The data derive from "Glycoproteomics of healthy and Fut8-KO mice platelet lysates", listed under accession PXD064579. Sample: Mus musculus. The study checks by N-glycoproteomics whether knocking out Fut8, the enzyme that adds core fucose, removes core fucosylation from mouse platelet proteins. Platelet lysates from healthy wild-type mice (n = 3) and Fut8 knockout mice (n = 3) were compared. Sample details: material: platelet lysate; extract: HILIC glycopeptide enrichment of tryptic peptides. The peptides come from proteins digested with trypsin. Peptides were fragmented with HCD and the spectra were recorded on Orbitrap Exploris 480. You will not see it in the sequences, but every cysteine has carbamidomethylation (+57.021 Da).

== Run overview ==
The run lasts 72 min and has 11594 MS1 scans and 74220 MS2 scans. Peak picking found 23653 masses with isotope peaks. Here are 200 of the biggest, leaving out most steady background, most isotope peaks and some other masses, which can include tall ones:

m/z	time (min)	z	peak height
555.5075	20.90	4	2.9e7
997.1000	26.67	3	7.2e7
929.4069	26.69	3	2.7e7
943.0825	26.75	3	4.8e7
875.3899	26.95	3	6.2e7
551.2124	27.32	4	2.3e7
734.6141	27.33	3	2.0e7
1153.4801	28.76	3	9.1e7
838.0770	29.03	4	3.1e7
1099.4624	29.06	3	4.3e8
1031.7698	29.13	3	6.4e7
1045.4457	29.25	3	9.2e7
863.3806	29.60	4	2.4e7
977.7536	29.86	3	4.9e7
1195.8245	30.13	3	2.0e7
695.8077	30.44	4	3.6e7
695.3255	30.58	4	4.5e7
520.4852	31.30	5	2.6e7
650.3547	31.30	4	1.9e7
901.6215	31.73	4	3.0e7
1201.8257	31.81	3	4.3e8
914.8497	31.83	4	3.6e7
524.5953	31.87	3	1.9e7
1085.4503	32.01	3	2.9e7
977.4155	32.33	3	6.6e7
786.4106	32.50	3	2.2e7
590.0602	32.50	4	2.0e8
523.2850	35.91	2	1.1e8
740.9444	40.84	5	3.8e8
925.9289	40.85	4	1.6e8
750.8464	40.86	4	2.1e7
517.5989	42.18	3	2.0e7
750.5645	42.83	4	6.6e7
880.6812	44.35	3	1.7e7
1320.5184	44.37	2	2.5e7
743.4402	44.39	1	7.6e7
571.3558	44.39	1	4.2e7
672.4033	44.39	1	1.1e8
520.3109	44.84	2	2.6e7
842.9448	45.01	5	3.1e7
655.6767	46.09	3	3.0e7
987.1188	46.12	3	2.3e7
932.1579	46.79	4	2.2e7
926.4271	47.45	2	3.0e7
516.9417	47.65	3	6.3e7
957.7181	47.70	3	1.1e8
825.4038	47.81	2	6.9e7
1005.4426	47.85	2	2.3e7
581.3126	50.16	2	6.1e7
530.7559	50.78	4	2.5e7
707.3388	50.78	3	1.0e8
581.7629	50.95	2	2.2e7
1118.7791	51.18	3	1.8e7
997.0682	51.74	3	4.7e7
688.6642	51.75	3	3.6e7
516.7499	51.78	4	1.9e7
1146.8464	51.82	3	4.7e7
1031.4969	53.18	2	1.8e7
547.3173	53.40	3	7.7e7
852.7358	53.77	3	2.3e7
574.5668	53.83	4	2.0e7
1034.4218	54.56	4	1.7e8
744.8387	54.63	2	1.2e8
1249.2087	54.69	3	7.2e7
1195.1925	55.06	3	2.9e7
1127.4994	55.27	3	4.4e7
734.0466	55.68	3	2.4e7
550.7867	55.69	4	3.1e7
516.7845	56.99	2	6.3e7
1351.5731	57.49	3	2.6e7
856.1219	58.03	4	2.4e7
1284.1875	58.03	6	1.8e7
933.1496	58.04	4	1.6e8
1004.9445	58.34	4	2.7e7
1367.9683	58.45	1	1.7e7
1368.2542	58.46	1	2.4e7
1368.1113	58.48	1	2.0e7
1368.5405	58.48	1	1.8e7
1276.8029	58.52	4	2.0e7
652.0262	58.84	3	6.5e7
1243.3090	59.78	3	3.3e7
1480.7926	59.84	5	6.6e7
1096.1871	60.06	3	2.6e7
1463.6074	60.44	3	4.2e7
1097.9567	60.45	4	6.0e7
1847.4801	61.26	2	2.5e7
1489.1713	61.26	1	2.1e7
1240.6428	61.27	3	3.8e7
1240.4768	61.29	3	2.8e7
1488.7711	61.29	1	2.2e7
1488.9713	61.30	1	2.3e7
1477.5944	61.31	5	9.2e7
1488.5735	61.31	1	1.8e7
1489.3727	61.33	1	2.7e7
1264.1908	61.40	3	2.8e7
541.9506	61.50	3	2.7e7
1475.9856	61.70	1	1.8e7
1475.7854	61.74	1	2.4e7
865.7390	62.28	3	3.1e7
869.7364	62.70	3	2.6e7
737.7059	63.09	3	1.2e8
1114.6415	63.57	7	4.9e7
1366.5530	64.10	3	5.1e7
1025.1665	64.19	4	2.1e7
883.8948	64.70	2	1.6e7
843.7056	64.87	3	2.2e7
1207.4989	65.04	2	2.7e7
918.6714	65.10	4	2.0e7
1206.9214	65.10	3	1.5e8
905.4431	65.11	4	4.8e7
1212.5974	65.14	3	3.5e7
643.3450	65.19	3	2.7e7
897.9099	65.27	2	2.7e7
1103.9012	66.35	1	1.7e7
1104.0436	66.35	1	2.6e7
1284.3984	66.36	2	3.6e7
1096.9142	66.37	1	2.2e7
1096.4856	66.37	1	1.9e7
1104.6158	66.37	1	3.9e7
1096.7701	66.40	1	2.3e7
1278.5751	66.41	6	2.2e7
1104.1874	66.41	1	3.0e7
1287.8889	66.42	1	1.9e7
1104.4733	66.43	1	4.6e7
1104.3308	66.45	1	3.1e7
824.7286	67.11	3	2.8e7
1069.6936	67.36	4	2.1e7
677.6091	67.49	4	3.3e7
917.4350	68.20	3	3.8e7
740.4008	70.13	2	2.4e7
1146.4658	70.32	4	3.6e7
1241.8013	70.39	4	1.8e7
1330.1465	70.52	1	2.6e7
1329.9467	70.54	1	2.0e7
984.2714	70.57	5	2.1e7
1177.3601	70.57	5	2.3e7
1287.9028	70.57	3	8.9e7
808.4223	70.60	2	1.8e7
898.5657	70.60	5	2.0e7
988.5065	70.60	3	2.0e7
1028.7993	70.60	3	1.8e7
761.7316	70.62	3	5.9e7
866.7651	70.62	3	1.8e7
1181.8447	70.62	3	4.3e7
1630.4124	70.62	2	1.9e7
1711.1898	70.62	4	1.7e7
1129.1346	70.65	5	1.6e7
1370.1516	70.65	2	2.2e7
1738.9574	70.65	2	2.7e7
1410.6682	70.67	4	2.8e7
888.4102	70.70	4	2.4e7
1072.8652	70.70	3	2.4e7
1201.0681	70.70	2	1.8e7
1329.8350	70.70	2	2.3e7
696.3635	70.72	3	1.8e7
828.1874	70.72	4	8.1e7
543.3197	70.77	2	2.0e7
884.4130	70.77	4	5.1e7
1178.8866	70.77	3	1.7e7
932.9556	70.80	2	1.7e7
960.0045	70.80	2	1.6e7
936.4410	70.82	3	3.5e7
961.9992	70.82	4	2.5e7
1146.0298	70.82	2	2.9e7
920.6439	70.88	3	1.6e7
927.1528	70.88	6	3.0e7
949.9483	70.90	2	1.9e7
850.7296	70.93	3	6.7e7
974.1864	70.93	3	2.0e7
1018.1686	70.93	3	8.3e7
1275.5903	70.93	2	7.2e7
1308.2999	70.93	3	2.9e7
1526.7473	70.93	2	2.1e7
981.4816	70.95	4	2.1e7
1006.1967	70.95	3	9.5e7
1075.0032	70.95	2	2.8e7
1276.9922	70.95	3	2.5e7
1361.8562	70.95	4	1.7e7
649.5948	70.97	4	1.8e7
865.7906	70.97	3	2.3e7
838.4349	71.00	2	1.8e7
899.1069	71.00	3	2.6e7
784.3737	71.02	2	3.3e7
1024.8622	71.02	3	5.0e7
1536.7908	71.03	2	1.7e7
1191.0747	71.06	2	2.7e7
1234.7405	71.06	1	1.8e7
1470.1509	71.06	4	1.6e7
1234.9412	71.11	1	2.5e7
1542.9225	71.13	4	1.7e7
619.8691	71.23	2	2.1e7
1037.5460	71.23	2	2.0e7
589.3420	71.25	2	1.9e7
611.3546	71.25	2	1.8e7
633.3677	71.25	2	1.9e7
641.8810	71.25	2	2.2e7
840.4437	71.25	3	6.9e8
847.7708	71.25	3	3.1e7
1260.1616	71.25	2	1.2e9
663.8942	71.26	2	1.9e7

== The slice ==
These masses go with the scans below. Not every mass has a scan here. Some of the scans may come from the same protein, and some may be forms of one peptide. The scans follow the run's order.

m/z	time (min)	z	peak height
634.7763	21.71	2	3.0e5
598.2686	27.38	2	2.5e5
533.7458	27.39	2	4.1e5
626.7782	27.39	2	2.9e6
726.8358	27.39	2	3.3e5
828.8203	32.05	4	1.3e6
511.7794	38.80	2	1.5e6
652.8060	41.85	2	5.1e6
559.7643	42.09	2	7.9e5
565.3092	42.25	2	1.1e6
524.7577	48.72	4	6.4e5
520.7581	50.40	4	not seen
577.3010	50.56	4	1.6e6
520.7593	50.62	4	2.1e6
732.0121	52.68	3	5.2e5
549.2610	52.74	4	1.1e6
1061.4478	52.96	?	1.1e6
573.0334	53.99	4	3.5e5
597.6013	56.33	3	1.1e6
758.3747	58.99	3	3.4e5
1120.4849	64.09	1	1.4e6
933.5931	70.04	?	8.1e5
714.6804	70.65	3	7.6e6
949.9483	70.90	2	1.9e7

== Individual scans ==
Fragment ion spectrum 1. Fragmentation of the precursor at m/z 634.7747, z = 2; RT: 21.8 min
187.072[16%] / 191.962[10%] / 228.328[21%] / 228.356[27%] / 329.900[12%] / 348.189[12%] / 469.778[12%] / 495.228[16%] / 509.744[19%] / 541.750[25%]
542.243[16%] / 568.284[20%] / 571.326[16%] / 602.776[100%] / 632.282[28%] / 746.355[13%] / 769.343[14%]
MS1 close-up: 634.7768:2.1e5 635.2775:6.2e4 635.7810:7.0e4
Putative IDs:
1) GEGQQHHM[Oxidation]GGSK (0.90)
Protein: Fibrinogen gamma chain (Fgg, Q8VCM7)
Assigned peaks:
348.189  y4
495.228  y5
632.282  y6
769.343  y7
541.750  y10++
187.072  b2
568.284  y6-CH4SO
509.744  y10-CH4SO++
602.776  prec-CH4SO++

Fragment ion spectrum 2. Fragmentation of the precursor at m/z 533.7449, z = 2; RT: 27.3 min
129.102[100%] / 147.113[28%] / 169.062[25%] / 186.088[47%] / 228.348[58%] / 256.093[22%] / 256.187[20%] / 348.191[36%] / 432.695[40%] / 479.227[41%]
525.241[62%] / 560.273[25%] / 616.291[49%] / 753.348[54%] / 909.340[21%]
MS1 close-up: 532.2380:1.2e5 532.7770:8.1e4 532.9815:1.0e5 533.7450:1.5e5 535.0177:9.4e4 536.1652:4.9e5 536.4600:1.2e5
Putative IDs:
1) GQQHHMGGSK (0.99)
Protein: Fibrinogen gamma chain (Fgg, Q8VCM7)
Assigned peaks:
147.113  y1
348.191  y4
479.227  y5
616.291  y6
753.348  y7
186.088  b2
129.102  y1-H2O
432.695  y8-NH3++
169.062  b2-NH3
525.241  prec-NH3++

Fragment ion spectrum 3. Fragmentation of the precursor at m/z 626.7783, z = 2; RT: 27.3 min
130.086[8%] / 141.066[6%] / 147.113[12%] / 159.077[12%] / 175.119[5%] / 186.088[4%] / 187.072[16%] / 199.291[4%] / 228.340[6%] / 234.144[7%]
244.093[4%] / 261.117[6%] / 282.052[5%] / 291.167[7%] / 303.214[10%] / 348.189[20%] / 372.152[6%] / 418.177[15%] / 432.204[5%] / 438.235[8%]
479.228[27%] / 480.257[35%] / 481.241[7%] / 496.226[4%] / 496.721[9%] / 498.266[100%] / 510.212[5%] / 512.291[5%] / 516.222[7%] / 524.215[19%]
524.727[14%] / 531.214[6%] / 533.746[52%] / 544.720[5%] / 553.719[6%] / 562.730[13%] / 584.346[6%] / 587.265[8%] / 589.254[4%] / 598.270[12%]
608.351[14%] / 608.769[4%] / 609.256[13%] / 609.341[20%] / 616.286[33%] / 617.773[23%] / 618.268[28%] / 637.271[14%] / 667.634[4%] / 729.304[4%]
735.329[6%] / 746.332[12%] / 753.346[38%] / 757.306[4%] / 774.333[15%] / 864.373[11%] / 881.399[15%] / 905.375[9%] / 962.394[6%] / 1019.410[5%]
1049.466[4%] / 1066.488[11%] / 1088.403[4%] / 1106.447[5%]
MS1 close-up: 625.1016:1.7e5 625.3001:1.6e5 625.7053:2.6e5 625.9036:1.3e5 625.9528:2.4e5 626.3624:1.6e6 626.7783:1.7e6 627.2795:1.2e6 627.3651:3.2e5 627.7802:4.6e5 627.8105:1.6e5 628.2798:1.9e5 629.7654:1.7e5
Relative to scan 1, the neutral mass is about 15.99 Da lighter. Shared peaks include scan 1's b2 and y4. Shifted by that mass, divided by the ion's charge: scan 1's y5 to 479.228, y6 to 616.286, y7 to 753.346, y10++ to 533.746.
Putative IDs:
1) GEGQQHHMGGSK (0.99)
Protein: Fibrinogen gamma chain (Fgg, Q8VCM7)
Assigned peaks:
147.113  y1
234.144  y2
291.167  y3
348.189  y4
479.228  y5
616.286  y6
753.346  y7
881.399  y8
1066.488  y10
533.746  y10++
598.270  y11++
187.072  b2
244.093  b3
372.152  b4
637.271  b6
774.333  b7
905.375  b8
962.394  b9
1019.410  b10
510.212  b10++
1106.447  b11
553.719  b11++
130.086  y1-NH3
735.329  y7-H2O
864.373  y8-NH3
432.204  y8-H2O++
496.226  y9-H2O++
496.721  y9-NH3++
1049.466  y10-NH3
589.254  y11-H2O++
757.306  b7-NH3
544.720  b11-H2O++
159.077  a2
746.332  a7
617.773  prec-H2O++
618.268  prec-NH3++
186.088  internal GQ

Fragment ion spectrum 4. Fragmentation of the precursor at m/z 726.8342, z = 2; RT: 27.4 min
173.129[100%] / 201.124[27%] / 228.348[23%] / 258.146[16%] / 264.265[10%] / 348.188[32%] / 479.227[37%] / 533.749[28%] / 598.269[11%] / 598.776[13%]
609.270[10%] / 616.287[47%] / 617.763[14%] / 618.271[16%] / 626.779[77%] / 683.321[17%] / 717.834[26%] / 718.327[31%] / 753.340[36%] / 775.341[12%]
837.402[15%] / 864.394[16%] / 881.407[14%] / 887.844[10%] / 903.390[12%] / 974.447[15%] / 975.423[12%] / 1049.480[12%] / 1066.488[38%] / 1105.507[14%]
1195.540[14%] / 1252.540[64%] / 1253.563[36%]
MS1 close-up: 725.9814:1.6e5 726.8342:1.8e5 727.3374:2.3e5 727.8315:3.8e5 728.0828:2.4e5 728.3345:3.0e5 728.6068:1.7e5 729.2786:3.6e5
Compared with scan 3, this peptide measures about 200.11 Da heavier. The two peak together, so the shorter may have broken off the longer in the ion source. The peaks in common include that scan's y4, y5, y6, y7, y8, y10, y10++ and y11++. Shifted by that mass: that scan's b7 to 974.447 (b9 here).
Putative IDs:
1) SIGEGQQHHMGGSK (0.99)
Protein: Fibrinogen gamma chain (Fgg, Q8VCM7)
Assigned peaks:
348.188  y4
479.227  y5
616.287  y6
753.340  y7
881.407  y8
1066.488  y10
533.749  y10++
1195.540  y11
598.269  y11++
1252.540  y12
626.779  y12++
683.321  y13++
201.124  b2
258.146  b3
974.447  b9
618.271  y12-NH3++
173.129  a2
717.834  prec-H2O++
718.327  prec-NH3++
598.776  y11++ iso1

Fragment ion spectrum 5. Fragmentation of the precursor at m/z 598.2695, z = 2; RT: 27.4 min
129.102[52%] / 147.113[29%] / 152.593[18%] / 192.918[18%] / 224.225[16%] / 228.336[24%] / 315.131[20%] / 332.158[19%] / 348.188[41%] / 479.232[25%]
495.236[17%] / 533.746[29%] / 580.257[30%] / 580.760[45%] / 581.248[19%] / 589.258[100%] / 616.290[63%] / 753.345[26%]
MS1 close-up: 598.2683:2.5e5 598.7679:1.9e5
Compared with scan 3, the neutral mass is about 57.02 Da lighter. The two peak together, so the shorter may have broken off the longer in the ion source. Recurring here: that scan's y1, y4, y5, y6, y7 and y10++. Moved by the same mass: scan 3's b4 to 315.131 (b3 here), b6 to 580.257 (b5 here).
Putative IDs:
1) EGQQHHMGGSK (0.99)
Protein: Fibrinogen gamma chain (Fgg, Q8VCM7)
Assigned peaks:
147.113  y1
348.188  y4
479.232  y5
616.290  y6
753.345  y7
533.746  y10++
315.131  b3
580.257  b5
129.102  y1-H2O
589.258  prec-H2O++

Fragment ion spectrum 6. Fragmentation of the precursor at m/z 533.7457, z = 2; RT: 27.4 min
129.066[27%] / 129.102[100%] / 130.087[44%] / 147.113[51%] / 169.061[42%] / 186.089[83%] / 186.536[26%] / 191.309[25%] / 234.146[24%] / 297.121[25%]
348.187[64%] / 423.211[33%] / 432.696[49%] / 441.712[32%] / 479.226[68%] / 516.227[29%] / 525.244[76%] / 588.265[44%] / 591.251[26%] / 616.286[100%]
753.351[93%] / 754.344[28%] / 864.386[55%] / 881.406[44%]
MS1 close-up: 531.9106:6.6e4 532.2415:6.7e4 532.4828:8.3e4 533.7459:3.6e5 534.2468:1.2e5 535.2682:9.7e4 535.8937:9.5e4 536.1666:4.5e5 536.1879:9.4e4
Same precursor as scan 2 and at about the same time. Shared peaks include that scan's b2, y1, y4, y5, y6 and y7.
Putative IDs:
1) GQQHHMGGSK (0.99)
Protein: Fibrinogen gamma chain (Fgg, Q8VCM7)
Assigned peaks:
147.113  y1
234.146  y2
348.187  y4
479.226  y5
616.286  y6
753.351  y7
881.406  y8
186.089  b2
588.265  b5
129.102  y1-H2O
130.087  y1-NH3
864.386  y8-NH3
432.696  y8-NH3++
169.061  b2-NH3
297.121  b3-NH3

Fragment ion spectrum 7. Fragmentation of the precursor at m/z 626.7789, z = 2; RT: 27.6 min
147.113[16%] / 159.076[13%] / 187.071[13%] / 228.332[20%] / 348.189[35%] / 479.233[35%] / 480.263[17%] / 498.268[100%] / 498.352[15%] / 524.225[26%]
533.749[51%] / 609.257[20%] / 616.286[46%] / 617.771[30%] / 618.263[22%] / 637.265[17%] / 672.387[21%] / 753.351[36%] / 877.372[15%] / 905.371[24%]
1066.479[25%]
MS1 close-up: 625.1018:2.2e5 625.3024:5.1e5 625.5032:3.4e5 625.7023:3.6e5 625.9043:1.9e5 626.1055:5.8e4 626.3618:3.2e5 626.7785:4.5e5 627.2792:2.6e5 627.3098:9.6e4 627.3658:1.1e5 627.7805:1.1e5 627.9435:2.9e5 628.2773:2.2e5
The same precursor as scan 3 and at about the same time. Shared peaks include that scan's b8, y1, y4, y5, y6, y7, y10 and y10++.
Putative IDs:
1) GEGQQHHMGGSK (0.99)
Protein: Fibrinogen gamma chain (Fgg, Q8VCM7)
Assigned peaks:
147.113  y1
348.189  y4
479.233  y5
616.286  y6
753.351  y7
1066.479  y10
533.749  y10++
187.071  b2
637.265  b6
905.371  b8
159.076  a2
877.372  a8
617.771  prec-H2O++
618.263  prec-NH3++

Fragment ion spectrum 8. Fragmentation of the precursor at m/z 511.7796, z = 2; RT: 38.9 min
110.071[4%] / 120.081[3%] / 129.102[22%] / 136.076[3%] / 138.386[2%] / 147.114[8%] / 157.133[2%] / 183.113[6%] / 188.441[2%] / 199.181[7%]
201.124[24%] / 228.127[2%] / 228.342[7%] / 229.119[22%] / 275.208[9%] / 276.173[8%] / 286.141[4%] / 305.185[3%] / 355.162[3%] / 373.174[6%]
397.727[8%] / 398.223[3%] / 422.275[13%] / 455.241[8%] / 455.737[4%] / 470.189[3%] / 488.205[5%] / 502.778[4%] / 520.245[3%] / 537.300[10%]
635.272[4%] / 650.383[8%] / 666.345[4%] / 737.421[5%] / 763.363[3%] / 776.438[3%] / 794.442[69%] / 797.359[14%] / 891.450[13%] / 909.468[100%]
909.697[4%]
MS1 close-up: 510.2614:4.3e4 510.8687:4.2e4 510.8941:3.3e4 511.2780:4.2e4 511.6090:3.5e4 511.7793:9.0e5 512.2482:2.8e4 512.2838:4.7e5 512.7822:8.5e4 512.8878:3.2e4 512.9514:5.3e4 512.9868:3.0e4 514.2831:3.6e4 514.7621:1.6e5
Putative IDs:
1) IDGSLDFKK (0.99)
Protein: Fibrinogen gamma chain (Fgg, Q8VCM7)
Assigned peaks:
147.114  y1
275.208  y2
422.275  y3
537.300  y4
650.383  y5
737.421  y6
794.442  y7
397.727  y7++
909.468  y8
455.241  y8++
229.119  b2
286.141  b3
373.174  b4
129.102  y1-H2O
776.438  y7-H2O
891.450  y8-H2O
355.162  b4-H2O
201.124  a2
502.778  prec-H2O++
276.173  internal FK
120.081  imm F

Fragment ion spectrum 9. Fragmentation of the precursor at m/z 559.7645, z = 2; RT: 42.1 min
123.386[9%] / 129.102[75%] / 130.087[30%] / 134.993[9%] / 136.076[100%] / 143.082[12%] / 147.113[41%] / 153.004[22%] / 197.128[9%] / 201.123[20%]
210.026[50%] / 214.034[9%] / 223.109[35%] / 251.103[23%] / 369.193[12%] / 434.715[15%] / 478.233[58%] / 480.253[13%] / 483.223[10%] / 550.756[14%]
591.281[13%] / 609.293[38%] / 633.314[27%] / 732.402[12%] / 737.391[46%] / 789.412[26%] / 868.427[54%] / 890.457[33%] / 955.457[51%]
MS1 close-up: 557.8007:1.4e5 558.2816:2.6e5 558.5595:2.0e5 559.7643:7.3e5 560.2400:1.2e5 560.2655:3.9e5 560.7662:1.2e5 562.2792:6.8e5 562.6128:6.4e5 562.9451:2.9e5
Putative IDs:
1) YSMKETTMK (0.99)
Protein: Fibrinogen gamma chain (Fgg, Q8VCM7)
Assigned peaks:
147.113  y1
480.253  y4
609.293  y5
737.391  y6
369.193  y6++
868.427  y7
434.715  y7++
955.457  y8
478.233  y8++
251.103  b2
129.102  y1-H2O
130.087  y1-NH3
591.281  y5-H2O
223.109  a2
550.756  prec-H2O++
136.076  imm Y

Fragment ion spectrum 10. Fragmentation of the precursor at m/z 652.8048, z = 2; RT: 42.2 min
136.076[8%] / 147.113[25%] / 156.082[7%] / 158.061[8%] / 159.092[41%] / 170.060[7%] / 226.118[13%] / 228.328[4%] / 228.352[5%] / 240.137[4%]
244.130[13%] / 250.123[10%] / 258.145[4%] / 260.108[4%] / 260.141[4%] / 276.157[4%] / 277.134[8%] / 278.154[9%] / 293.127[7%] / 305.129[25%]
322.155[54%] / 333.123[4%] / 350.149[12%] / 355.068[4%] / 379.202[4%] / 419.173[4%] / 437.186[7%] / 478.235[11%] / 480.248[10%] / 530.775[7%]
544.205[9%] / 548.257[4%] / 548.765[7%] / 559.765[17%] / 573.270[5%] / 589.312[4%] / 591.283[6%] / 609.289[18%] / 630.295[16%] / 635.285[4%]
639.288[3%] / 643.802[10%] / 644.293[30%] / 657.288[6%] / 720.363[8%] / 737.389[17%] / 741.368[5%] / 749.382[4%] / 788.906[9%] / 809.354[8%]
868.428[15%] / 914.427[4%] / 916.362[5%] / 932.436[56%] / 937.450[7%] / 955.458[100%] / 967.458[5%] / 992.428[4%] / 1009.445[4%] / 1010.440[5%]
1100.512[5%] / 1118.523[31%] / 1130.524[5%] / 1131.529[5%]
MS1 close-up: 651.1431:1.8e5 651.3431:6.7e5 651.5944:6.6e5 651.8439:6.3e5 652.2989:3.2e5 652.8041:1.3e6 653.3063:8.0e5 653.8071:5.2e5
Relative to scan 9, the neutral mass is about 186.08 Da heavier. Shared peaks include scan 9's y1, y4, y5, y6, y7, y8 and y8++. Moved by the same mass: scan 9's b2 to 437.186 (b3 here).
Putative IDs:
1) WYSMKETTMK (0.99)
Protein: Fibrinogen gamma chain (Fgg, Q8VCM7)
Assigned peaks:
147.113  y1
278.154  y2
379.202  y3
480.248  y4
609.289  y5
737.389  y6
868.428  y7
955.458  y8
478.235  y8++
1118.523  y9
559.765  y9++
350.149  b2
437.186  b3
260.141  y2-H2O
591.283  y5-H2O
720.363  y6-NH3
937.450  y8-H2O
1100.512  y9-H2O
419.173  b3-H2O
1009.445  b8-H2O
1010.440  b8-NH3
322.155  a2
643.802  prec-H2O++
644.293  prec-NH3++
258.145  internal KE
136.076  imm Y
159.092  imm W

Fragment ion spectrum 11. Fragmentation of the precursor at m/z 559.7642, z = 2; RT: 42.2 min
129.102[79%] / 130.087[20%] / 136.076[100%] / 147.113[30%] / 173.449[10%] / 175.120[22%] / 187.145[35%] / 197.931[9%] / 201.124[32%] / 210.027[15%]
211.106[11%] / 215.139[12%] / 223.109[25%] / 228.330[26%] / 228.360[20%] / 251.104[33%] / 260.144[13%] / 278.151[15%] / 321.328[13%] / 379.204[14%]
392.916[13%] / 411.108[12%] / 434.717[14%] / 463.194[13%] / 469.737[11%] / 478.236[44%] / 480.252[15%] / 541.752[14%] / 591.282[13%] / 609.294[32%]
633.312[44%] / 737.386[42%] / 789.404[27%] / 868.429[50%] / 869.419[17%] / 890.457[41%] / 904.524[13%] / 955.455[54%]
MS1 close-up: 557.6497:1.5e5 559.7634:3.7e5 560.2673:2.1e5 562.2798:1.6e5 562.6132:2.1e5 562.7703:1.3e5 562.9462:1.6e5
Same precursor as scan 9 and at about the same time. Shared peaks include that scan's y1, y4, y5, y6, y7, y7++, y8 and y8++.
Putative IDs:
1) YSMKETTMK (0.99)
Protein: Fibrinogen gamma chain (Fgg, Q8VCM7)
Assigned peaks:
147.113  y1
278.151  y2
379.204  y3
480.252  y4
609.294  y5
737.386  y6
868.429  y7
434.717  y7++
955.455  y8
478.236  y8++
251.104  b2
129.102  y1-H2O
130.087  y1-NH3
260.144  y2-H2O
591.282  y5-H2O
223.109  a2
136.076  imm Y

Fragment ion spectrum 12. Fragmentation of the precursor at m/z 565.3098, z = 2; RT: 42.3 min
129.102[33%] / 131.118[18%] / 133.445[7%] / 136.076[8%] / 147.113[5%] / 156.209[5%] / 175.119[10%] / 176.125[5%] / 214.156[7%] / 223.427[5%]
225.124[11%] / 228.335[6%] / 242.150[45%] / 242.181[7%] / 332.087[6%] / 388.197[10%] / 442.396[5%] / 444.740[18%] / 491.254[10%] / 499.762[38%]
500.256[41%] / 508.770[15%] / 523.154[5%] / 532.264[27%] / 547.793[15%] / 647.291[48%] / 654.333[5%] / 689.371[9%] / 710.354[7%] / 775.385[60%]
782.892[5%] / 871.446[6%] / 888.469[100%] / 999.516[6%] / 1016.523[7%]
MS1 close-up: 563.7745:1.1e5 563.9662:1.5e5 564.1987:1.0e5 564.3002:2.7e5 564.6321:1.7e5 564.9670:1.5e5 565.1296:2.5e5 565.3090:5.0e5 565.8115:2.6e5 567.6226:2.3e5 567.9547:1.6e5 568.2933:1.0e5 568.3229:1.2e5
Putative IDs:
1) IQLKDWNGR (0.99)
Protein: Fibrinogen gamma chain (Fgg, Q8VCM7)
Assigned peaks:
175.119  y1
532.264  y4
647.291  y5
775.385  y6
388.197  y6++
888.469  y7
444.740  y7++
1016.523  y8
508.770  y8++
242.150  b2
871.446  y7-NH3
499.762  y8-H2O++
500.256  y8-NH3++
225.124  b2-NH3
214.156  a2

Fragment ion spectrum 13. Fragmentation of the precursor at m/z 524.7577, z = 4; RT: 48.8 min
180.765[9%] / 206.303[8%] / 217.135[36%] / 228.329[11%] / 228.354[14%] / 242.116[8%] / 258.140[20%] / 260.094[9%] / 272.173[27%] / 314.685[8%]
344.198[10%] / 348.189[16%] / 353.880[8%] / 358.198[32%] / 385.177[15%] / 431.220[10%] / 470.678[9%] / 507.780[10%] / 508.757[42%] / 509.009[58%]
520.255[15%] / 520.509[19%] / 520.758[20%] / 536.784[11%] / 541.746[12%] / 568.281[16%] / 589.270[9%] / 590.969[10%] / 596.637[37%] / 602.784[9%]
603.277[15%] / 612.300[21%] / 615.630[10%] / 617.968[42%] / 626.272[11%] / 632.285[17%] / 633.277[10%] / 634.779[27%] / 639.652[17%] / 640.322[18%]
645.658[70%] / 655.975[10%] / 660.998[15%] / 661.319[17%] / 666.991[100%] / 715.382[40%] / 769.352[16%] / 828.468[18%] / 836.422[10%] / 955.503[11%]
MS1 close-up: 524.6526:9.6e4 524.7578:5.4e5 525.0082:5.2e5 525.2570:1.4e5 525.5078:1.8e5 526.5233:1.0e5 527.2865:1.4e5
Against scan 1, this peptide measures about 827.47 Da heavier. Recurring here: scan 1's y4, y6, y7 and y10++.
Putative IDs:
1) PFNRLSIGEGQQHHM[Oxidation]GGSK (0.99)
Protein: Fibrinogen gamma chain (Fgg, Q8VCM7)
Assigned peaks:
348.189  y4
632.285  y6
769.352  y7
385.177  y7++
541.746  y10++
634.779  y12++
617.968  y17+++
666.991  y18+++
258.140  b4++
314.685  b5++
715.382  b6
358.198  b6++
828.468  b7
507.780  b9++
626.272  y12-NH3++
217.135  a2
508.757  prec-CH4SO++++
520.255  prec-H2O++++
520.509  prec-NH3++++
509.009  prec-CH4SO++++ iso1
520.758  prec-NH3++++ iso1

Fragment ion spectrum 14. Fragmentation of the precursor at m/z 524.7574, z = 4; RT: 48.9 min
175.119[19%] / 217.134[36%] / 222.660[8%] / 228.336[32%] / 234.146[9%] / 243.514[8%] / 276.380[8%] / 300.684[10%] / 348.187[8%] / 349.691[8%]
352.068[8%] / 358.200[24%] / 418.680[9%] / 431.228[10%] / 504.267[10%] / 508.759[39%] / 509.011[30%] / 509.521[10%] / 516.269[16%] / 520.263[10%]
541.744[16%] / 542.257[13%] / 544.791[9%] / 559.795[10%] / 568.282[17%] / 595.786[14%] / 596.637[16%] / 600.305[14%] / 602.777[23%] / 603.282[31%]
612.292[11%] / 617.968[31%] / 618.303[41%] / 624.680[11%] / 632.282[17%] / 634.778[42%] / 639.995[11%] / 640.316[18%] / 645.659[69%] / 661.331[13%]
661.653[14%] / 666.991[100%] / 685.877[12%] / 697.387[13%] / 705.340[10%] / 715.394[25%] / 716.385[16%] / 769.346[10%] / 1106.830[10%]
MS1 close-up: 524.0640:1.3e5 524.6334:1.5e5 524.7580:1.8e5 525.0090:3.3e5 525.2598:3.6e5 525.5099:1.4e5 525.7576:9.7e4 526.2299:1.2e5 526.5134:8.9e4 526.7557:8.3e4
The same precursor as scan 13 and at about the same time. Shared peaks include that scan's b6++, y4, y6, y7, y10++, y12++, y17+++ and y18+++.
Putative IDs:
1) PFNRLSIGEGQQHHM[Oxidation]GGSK (0.99)
Protein: Fibrinogen gamma chain (Fgg, Q8VCM7)
Assigned peaks:
234.146  y2
348.187  y4
632.282  y6
769.346  y7
541.744  y10++
634.778  y12++
617.968  y17+++
666.991  y18+++
715.394  b6
358.200  b6++
431.228  y5-CH4SO
568.282  y6-CH4SO
705.340  y7-CH4SO
602.777  y12-CH4SO++
697.387  b6-H2O
217.134  a2
508.759  prec-CH4SO++++
509.011  prec-CH4SO++++ iso1
603.282  y12-CH4SO++ iso1
618.303  y17+++ iso1

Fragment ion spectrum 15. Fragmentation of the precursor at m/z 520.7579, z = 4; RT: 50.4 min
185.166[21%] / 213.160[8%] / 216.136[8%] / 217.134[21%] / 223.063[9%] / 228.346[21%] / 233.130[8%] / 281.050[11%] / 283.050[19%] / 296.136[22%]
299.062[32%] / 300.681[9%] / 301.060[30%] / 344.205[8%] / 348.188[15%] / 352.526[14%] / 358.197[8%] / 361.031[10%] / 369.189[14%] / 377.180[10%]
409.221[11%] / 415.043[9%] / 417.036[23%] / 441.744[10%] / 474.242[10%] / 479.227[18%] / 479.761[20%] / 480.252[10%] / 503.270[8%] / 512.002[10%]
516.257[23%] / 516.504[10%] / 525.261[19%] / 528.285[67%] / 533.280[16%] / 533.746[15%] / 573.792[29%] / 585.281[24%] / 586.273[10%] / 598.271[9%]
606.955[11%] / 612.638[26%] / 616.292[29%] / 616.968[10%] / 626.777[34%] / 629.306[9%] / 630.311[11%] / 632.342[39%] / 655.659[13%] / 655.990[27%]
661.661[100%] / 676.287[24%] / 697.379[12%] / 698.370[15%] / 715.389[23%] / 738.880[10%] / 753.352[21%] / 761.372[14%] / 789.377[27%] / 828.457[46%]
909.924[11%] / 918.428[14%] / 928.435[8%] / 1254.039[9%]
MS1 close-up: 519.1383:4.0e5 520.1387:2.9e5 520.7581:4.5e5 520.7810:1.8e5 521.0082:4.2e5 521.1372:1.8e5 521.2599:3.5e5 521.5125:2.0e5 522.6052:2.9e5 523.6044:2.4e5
Against scan 14, the neutral mass is about 16.00 Da lighter. Recurring here: scan 14's b6, b6++ and y4. Moved by the same mass, divided by the ion's charge: that scan's y6 to 616.292, y7 to 753.352, y10++ to 533.746, y12++ to 626.777, y17+++ to 612.638.
Putative IDs:
1) PFNRLSIGEGQQHHMGGSK (0.99)
Protein: Fibrinogen gamma chain (Fgg, Q8VCM7)
Assigned peaks:
348.188  y4
479.227  y5
616.292  y6
753.352  y7
377.180  y7++
533.746  y10++
598.271  y11++
626.777  y12++
612.638  y17+++
661.661  y18+++
715.389  b6
358.197  b6++
216.136  y2-H2O
909.924  y17-NH3++
697.379  b6-H2O
698.370  b6-NH3
217.134  a2
516.257  prec-H2O++++
516.504  prec-NH3++++

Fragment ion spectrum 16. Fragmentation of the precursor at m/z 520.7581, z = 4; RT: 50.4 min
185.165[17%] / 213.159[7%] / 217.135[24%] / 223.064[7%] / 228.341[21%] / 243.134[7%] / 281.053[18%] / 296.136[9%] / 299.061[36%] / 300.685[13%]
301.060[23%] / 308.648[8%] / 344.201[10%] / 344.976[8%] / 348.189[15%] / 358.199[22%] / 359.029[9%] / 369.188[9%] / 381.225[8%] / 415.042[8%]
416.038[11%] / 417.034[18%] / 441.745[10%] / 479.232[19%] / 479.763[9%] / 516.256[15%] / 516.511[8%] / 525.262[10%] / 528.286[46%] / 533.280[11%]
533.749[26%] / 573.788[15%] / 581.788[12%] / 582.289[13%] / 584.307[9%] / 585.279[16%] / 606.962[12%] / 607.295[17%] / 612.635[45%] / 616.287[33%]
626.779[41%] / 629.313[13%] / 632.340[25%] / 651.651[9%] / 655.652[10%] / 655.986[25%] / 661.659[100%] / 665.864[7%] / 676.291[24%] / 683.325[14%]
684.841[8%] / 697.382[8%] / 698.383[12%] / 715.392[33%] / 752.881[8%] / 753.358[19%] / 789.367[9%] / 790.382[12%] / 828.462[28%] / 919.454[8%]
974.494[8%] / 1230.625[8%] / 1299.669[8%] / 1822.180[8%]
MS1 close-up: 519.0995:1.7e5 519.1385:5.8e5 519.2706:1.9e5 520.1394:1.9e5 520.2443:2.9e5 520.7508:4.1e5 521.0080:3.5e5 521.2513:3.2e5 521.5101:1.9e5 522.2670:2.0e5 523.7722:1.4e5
The same precursor as scan 15 and at about the same time. Recurring here: that scan's y4, y5, y6, y7, y10++, y12++, y17+++ and y18+++.
Putative IDs:
1) PFNRLSIGEGQQHHMGGSK (0.99)
Protein: Fibrinogen gamma chain (Fgg, Q8VCM7)
Assigned peaks:
348.189  y4
479.232  y5
616.287  y6
308.648  y6++
753.358  y7
533.749  y10++
626.779  y12++
683.325  y13++
612.635  y17+++
661.659  y18+++
715.392  b6
358.199  b6++
828.462  b7
697.382  b6-H2O
217.135  a2
516.256  prec-H2O++++
516.511  prec-NH3++++

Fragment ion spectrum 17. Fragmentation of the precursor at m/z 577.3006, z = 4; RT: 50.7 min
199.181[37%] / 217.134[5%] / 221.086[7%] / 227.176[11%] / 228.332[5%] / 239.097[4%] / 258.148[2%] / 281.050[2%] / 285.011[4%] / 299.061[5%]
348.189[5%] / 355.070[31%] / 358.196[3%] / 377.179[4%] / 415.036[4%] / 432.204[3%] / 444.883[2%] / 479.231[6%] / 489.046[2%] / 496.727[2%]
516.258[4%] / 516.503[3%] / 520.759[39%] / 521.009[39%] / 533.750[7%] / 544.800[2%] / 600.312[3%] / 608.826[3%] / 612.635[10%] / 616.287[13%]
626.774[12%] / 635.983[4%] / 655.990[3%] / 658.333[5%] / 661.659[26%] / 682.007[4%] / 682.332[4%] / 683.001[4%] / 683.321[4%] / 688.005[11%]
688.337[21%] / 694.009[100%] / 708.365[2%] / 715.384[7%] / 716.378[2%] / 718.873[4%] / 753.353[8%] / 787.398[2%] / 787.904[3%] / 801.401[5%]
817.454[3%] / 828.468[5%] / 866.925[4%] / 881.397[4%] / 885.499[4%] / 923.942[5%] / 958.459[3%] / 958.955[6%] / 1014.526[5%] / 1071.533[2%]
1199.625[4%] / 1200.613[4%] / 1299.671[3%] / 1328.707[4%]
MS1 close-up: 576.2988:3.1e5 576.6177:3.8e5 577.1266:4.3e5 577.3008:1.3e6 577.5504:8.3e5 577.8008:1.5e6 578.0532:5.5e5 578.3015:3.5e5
Against scan 16, the neutral mass is about 226.17 Da heavier. Shared peaks include that scan's y5, y6, y7, y10++, y12++, y13++, y17+++ and y18+++.
Putative IDs:
1) IIPFNRLSIGEGQQHHMGGSK (0.99)
Protein: Fibrinogen gamma chain (Fgg, Q8VCM7)
Assigned peaks:
348.189  y4
479.231  y5
616.287  y6
753.353  y7
377.179  y7++
881.397  y8
533.750  y10++
626.774  y12++
683.321  y13++
612.635  y17+++
661.659  y18+++
694.009  y19+++
520.759  y19++++
227.176  b2
432.204  y8-H2O++
496.727  y9-NH3++
1071.533  b20-H2O++
199.181  a2
521.009  y19++++ iso1

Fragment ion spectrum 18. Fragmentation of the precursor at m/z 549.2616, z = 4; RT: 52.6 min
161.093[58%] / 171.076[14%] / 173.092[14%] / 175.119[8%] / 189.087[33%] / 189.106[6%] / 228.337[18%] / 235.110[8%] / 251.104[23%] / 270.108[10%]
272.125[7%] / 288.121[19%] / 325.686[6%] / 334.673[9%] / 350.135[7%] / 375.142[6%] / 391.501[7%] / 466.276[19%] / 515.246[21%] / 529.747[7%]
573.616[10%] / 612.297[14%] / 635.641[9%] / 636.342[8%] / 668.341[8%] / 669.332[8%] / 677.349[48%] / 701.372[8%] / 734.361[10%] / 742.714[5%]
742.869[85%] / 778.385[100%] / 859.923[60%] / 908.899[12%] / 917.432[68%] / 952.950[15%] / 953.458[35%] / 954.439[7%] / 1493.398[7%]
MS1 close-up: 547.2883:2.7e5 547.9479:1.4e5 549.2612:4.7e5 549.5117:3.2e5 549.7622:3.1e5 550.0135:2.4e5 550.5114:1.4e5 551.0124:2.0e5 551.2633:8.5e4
Putative IDs:
1) TSTADYAMFRVGPESDKYR (0.99)
Protein: Fibrinogen gamma chain (Fgg, Q8VCM7)
Assigned peaks:
175.119  y1
466.276  y3
668.341  y5
334.673  y5++
677.349  y11++
742.869  y12++
778.385  y13++
859.923  y14++
573.616  y14+++
917.432  y15++
952.950  y16++
635.641  y16+++
189.087  b2
734.361  y12-NH3++
171.076  b2-H2O
272.125  b3-H2O
161.093  a2
173.092  internal TA
235.110  internal YA
270.108  internal TAD-H2O
288.121  internal TAD
350.135  internal ADY
953.458  y16++ iso1

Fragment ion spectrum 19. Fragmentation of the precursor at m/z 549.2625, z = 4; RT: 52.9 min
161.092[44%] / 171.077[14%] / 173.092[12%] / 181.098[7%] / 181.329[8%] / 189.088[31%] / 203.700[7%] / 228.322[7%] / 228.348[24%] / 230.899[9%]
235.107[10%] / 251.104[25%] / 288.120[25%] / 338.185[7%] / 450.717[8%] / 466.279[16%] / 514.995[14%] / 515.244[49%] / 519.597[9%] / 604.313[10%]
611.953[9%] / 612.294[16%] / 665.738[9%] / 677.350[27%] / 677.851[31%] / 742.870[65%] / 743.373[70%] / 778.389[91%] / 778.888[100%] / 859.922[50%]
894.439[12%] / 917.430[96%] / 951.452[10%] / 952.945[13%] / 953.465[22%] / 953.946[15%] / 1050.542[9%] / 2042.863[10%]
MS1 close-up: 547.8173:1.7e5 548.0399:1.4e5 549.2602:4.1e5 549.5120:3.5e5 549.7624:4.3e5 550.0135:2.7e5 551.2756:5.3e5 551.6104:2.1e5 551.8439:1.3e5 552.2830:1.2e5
The same precursor as scan 18 and at about the same time. Shared peaks include scan 18's b2, y3, y11++, y12++, y13++, y14++, y15++ and y16++.
Putative IDs:
1) TSTADYAMFRVGPESDKYR (0.99)
Protein: Fibrinogen gamma chain (Fgg, Q8VCM7)
Assigned peaks:
338.185  y2
466.279  y3
894.439  y7
951.452  y8
1050.542  y9
677.350  y11++
742.870  y12++
778.389  y13++
859.922  y14++
917.430  y15++
611.953  y15+++
952.945  y16++
189.088  b2
171.077  b2-H2O
161.092  a2
173.092  internal TA
235.107  internal YA
288.120  internal TAD
612.294  y15+++ iso1
677.851  y11++ iso1
743.373  y12++ iso1
778.888  y13++ iso1

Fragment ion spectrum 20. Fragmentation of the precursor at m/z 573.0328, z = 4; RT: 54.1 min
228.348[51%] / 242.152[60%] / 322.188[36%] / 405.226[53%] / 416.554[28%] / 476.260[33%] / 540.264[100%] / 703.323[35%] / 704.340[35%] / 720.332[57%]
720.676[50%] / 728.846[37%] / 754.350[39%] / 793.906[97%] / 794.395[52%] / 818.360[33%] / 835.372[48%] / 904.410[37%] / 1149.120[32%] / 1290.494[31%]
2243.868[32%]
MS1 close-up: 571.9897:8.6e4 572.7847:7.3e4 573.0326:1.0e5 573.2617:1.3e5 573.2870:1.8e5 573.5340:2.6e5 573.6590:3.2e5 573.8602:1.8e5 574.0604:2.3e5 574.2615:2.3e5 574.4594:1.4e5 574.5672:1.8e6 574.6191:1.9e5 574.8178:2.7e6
Putative IDs:
1) IQLKDWNGRTSTADYAM[Oxidation]FR (0.90)
Protein: Fibrinogen gamma chain (Fgg, Q8VCM7)
Assigned peaks:
322.188  y2
540.264  y4
703.323  y5
818.360  y6
242.152  b2
793.906  b14++
405.226  y3-CH4SO

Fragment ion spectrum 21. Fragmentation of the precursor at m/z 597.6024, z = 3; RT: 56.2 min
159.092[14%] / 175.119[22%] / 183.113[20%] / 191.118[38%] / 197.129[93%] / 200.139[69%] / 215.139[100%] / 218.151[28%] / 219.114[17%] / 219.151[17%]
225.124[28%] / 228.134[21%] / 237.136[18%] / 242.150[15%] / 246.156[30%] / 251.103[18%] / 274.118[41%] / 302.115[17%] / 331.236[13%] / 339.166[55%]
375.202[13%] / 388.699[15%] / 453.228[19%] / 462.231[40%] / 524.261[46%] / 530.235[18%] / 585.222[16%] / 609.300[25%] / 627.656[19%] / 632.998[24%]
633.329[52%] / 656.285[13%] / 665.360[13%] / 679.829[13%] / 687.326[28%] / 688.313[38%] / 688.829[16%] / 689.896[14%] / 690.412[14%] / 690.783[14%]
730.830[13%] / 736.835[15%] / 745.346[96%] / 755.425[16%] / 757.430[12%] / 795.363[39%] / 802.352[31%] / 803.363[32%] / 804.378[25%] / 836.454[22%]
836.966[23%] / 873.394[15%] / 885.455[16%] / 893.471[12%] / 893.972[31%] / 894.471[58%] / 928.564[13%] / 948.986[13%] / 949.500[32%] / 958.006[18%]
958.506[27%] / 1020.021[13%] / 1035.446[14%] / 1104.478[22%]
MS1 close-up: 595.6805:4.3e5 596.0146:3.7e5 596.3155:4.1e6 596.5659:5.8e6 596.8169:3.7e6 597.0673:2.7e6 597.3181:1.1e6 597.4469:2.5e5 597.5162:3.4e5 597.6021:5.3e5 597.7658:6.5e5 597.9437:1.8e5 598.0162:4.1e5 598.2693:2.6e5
Putative IDs:
1) DWNGRTSTADYAMFR (0.99)
Protein: Fibrinogen gamma chain (Fgg, Q8VCM7)
Assigned peaks:
175.119  y1
453.228  y3
524.261  y4
687.326  y5
802.352  y6
873.394  y7
688.313  y12++
745.346  y13++
302.115  b2
1104.478  b10
736.835  y13-NH3++
274.118  a2
159.092  imm W

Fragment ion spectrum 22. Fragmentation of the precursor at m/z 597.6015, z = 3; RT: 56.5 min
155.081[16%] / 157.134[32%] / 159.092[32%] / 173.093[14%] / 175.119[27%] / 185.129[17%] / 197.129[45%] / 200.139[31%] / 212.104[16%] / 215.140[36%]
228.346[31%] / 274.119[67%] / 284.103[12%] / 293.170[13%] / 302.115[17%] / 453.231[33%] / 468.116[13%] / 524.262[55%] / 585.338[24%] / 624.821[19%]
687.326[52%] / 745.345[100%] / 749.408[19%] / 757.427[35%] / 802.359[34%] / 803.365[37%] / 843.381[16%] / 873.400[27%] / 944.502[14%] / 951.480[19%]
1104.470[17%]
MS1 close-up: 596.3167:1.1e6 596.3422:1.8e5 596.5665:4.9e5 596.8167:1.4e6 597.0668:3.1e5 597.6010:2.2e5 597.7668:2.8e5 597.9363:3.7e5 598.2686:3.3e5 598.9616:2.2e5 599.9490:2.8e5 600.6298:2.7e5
Same precursor as scan 21 and at about the same time. The peaks in common include scan 21's b10, y1, y3, y4, y5, y6, y7 and y13++.
Putative IDs:
1) DWNGRTSTADYAMFR (0.99)
Protein: Fibrinogen gamma chain (Fgg, Q8VCM7)
Assigned peaks:
175.119  y1
453.231  y3
524.262  y4
687.326  y5
802.359  y6
873.400  y7
745.345  y13++
302.115  b2
1104.470  b10
284.103  b2-H2O
274.119  a2
155.081  internal TA-H2O
173.093  internal TA
159.092  imm W

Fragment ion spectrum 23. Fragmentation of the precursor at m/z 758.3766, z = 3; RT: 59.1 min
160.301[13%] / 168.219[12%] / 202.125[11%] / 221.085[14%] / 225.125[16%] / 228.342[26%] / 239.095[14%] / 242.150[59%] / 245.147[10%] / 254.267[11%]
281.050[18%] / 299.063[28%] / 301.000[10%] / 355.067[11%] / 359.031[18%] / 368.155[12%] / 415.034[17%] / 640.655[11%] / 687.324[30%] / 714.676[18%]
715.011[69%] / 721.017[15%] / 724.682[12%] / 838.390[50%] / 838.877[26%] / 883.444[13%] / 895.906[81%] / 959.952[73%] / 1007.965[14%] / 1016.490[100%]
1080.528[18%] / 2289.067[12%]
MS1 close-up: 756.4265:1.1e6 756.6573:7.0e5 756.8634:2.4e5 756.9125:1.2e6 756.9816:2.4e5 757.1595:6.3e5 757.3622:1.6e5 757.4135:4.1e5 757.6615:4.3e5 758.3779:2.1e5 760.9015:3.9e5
Compared with scan 12, the neutral mass is about 1143.50 Da heavier. Shared peaks include that scan's b2. Moved by the same mass, divided by the ion's charge: scan 12's y6++ to 959.952 (y16++ here), y7++ to 1016.490 (y17++ here), y8++ to 1080.528 (y18++ here).
Putative IDs:
1) IQLKDWNGRTSTADYAMFR (0.90)
Protein: Fibrinogen gamma chain (Fgg, Q8VCM7)
Assigned peaks:
687.324  y5
838.390  y14++
895.906  y15++
959.952  y16++
1016.490  y17++
1080.528  y18++
242.150  b2
1007.965  y17-NH3++
225.125  b2-NH3

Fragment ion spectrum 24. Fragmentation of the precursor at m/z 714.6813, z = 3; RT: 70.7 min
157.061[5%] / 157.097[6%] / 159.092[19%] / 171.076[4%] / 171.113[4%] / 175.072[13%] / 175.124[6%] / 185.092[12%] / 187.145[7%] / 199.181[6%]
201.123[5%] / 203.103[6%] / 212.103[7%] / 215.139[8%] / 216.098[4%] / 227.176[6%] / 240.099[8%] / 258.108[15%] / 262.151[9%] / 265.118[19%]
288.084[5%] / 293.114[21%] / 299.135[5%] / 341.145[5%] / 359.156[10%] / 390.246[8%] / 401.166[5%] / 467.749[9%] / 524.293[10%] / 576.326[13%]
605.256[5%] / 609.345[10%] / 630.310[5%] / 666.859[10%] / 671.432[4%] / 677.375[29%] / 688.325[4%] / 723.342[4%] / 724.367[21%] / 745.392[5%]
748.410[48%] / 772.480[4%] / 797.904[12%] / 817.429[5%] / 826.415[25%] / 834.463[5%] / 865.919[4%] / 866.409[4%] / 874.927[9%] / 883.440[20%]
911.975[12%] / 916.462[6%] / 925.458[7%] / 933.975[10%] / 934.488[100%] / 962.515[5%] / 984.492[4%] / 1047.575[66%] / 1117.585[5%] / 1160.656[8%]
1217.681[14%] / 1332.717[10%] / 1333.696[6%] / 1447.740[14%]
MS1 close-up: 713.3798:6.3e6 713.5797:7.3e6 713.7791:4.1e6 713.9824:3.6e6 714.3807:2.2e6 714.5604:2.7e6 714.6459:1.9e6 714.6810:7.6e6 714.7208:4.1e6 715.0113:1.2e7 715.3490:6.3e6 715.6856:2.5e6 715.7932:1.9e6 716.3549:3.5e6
Putative IDs:
1) SSTTNGFDDGIIWATWKSR (0.99)
Protein: Fibrinogen gamma chain (Fgg, Q8VCM7)
Assigned peaks:
262.151  y2
390.246  y3
576.326  y4
677.375  y5
748.410  y6
934.488  y7
467.749  y7++
1047.575  y8
524.293  y8++
1160.656  y9
1217.681  y10
609.345  y10++
1332.717  y11
666.859  y11++
1447.740  y12
724.367  y12++
797.904  y13++
826.415  y14++
883.440  y15++
984.492  y17++
175.072  b2
874.927  y15-NH3++
925.458  y16-NH3++
157.061  b2-H2O
258.108  b3-H2O
359.156  b4-H2O
171.113  internal GI
185.092  internal TT-H2O
199.181  internal II-CO
203.103  internal TT
216.098  internal TN
227.176  internal II
288.084  internal DDG
401.166  internal DDGI
159.092  imm W

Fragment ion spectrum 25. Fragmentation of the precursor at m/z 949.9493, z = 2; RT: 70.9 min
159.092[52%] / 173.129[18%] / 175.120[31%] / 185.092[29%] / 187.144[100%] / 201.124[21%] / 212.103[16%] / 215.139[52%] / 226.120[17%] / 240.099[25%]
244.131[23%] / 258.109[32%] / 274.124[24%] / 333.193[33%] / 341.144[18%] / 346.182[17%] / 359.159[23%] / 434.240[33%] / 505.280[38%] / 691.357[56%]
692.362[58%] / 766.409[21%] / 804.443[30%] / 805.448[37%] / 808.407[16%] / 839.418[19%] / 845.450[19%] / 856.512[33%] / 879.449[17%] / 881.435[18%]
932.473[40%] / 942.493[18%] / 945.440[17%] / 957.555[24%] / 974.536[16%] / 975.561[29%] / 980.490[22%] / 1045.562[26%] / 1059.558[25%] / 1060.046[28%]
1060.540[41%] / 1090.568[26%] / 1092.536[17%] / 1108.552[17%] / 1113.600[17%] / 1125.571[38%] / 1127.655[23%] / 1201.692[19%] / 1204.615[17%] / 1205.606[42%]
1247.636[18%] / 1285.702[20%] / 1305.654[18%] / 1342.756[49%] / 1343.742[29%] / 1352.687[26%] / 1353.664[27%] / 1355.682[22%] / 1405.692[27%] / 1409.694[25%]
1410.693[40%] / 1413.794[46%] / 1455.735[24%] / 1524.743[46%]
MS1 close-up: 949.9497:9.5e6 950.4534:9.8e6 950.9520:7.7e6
Against scan 24, the neutral mass is about 243.14 Da lighter. Moved by the same mass: scan 24's y4 to 333.193 (y2 here), y5 to 434.240 (y3 here), y6 to 505.280 (y4 here), y7 to 691.357 (y5 here), y8 to 804.443 (y6 here).
Putative IDs:
1) SSTTNGFDDGIIWATWK (0.90)
Protein: Fibrinogen gamma chain (Fgg, Q8VCM7)
Assigned peaks:
333.193  y2
434.240  y3
505.280  y4
691.357  y5
804.443  y6
974.536  y8
1204.615  y10
258.109  b3-H2O
359.159  b4-H2O
159.092  imm W

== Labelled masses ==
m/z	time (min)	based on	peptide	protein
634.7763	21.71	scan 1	GEGQQHHM[Oxidation]GGSK	Fgg
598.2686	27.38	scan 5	EGQQHHMGGSK	Fgg
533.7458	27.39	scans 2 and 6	GQQHHMGGSK	Fgg
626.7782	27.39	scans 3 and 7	GEGQQHHMGGSK	Fgg
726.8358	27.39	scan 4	SIGEGQQHHMGGSK	Fgg
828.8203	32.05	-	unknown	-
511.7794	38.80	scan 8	IDGSLDFKK	Fgg
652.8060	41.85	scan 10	WYSMKETTMK	Fgg
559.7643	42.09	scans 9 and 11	YSMKETTMK	Fgg
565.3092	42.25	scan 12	IQLKDWNGR	Fgg
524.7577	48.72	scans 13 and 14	PFNRLSIGEGQQHHM[Oxidation]GGSK	Fgg
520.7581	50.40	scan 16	PFNRLSIGEGQQHHMGGSK	Fgg
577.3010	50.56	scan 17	IIPFNRLSIGEGQQHHMGGSK	Fgg
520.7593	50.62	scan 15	PFNRLSIGEGQQHHMGGSK	Fgg
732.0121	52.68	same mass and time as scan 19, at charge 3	TSTADYAMFRVGPESDKYR	Fgg
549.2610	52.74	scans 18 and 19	TSTADYAMFRVGPESDKYR	Fgg
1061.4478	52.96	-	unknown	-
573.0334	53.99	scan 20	IQLKDWNGRTSTADYAM[Oxidation]FR	Fgg
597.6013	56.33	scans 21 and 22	DWNGRTSTADYAMFR	Fgg
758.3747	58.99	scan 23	IQLKDWNGRTSTADYAMFR	Fgg
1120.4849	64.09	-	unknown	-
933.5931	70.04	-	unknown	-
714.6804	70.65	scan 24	SSTTNGFDDGIIWATWKSR	Fgg
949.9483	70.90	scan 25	SSTTNGFDDGIIWATWK	Fgg

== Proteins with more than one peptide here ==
- Scans 1, 2, 3, 4, 5, 6, 7, 8, 9, 10, 11, 12, 13, 14, 15, 16, 17, 18, 19, 20, 21, 22, 23, 24 and 25: 15 peptides of Fibrinogen gamma chain (Fgg, Q8VCM7). These scans cover residues 223-231, 273-300 and 382-431 of its 436 residues.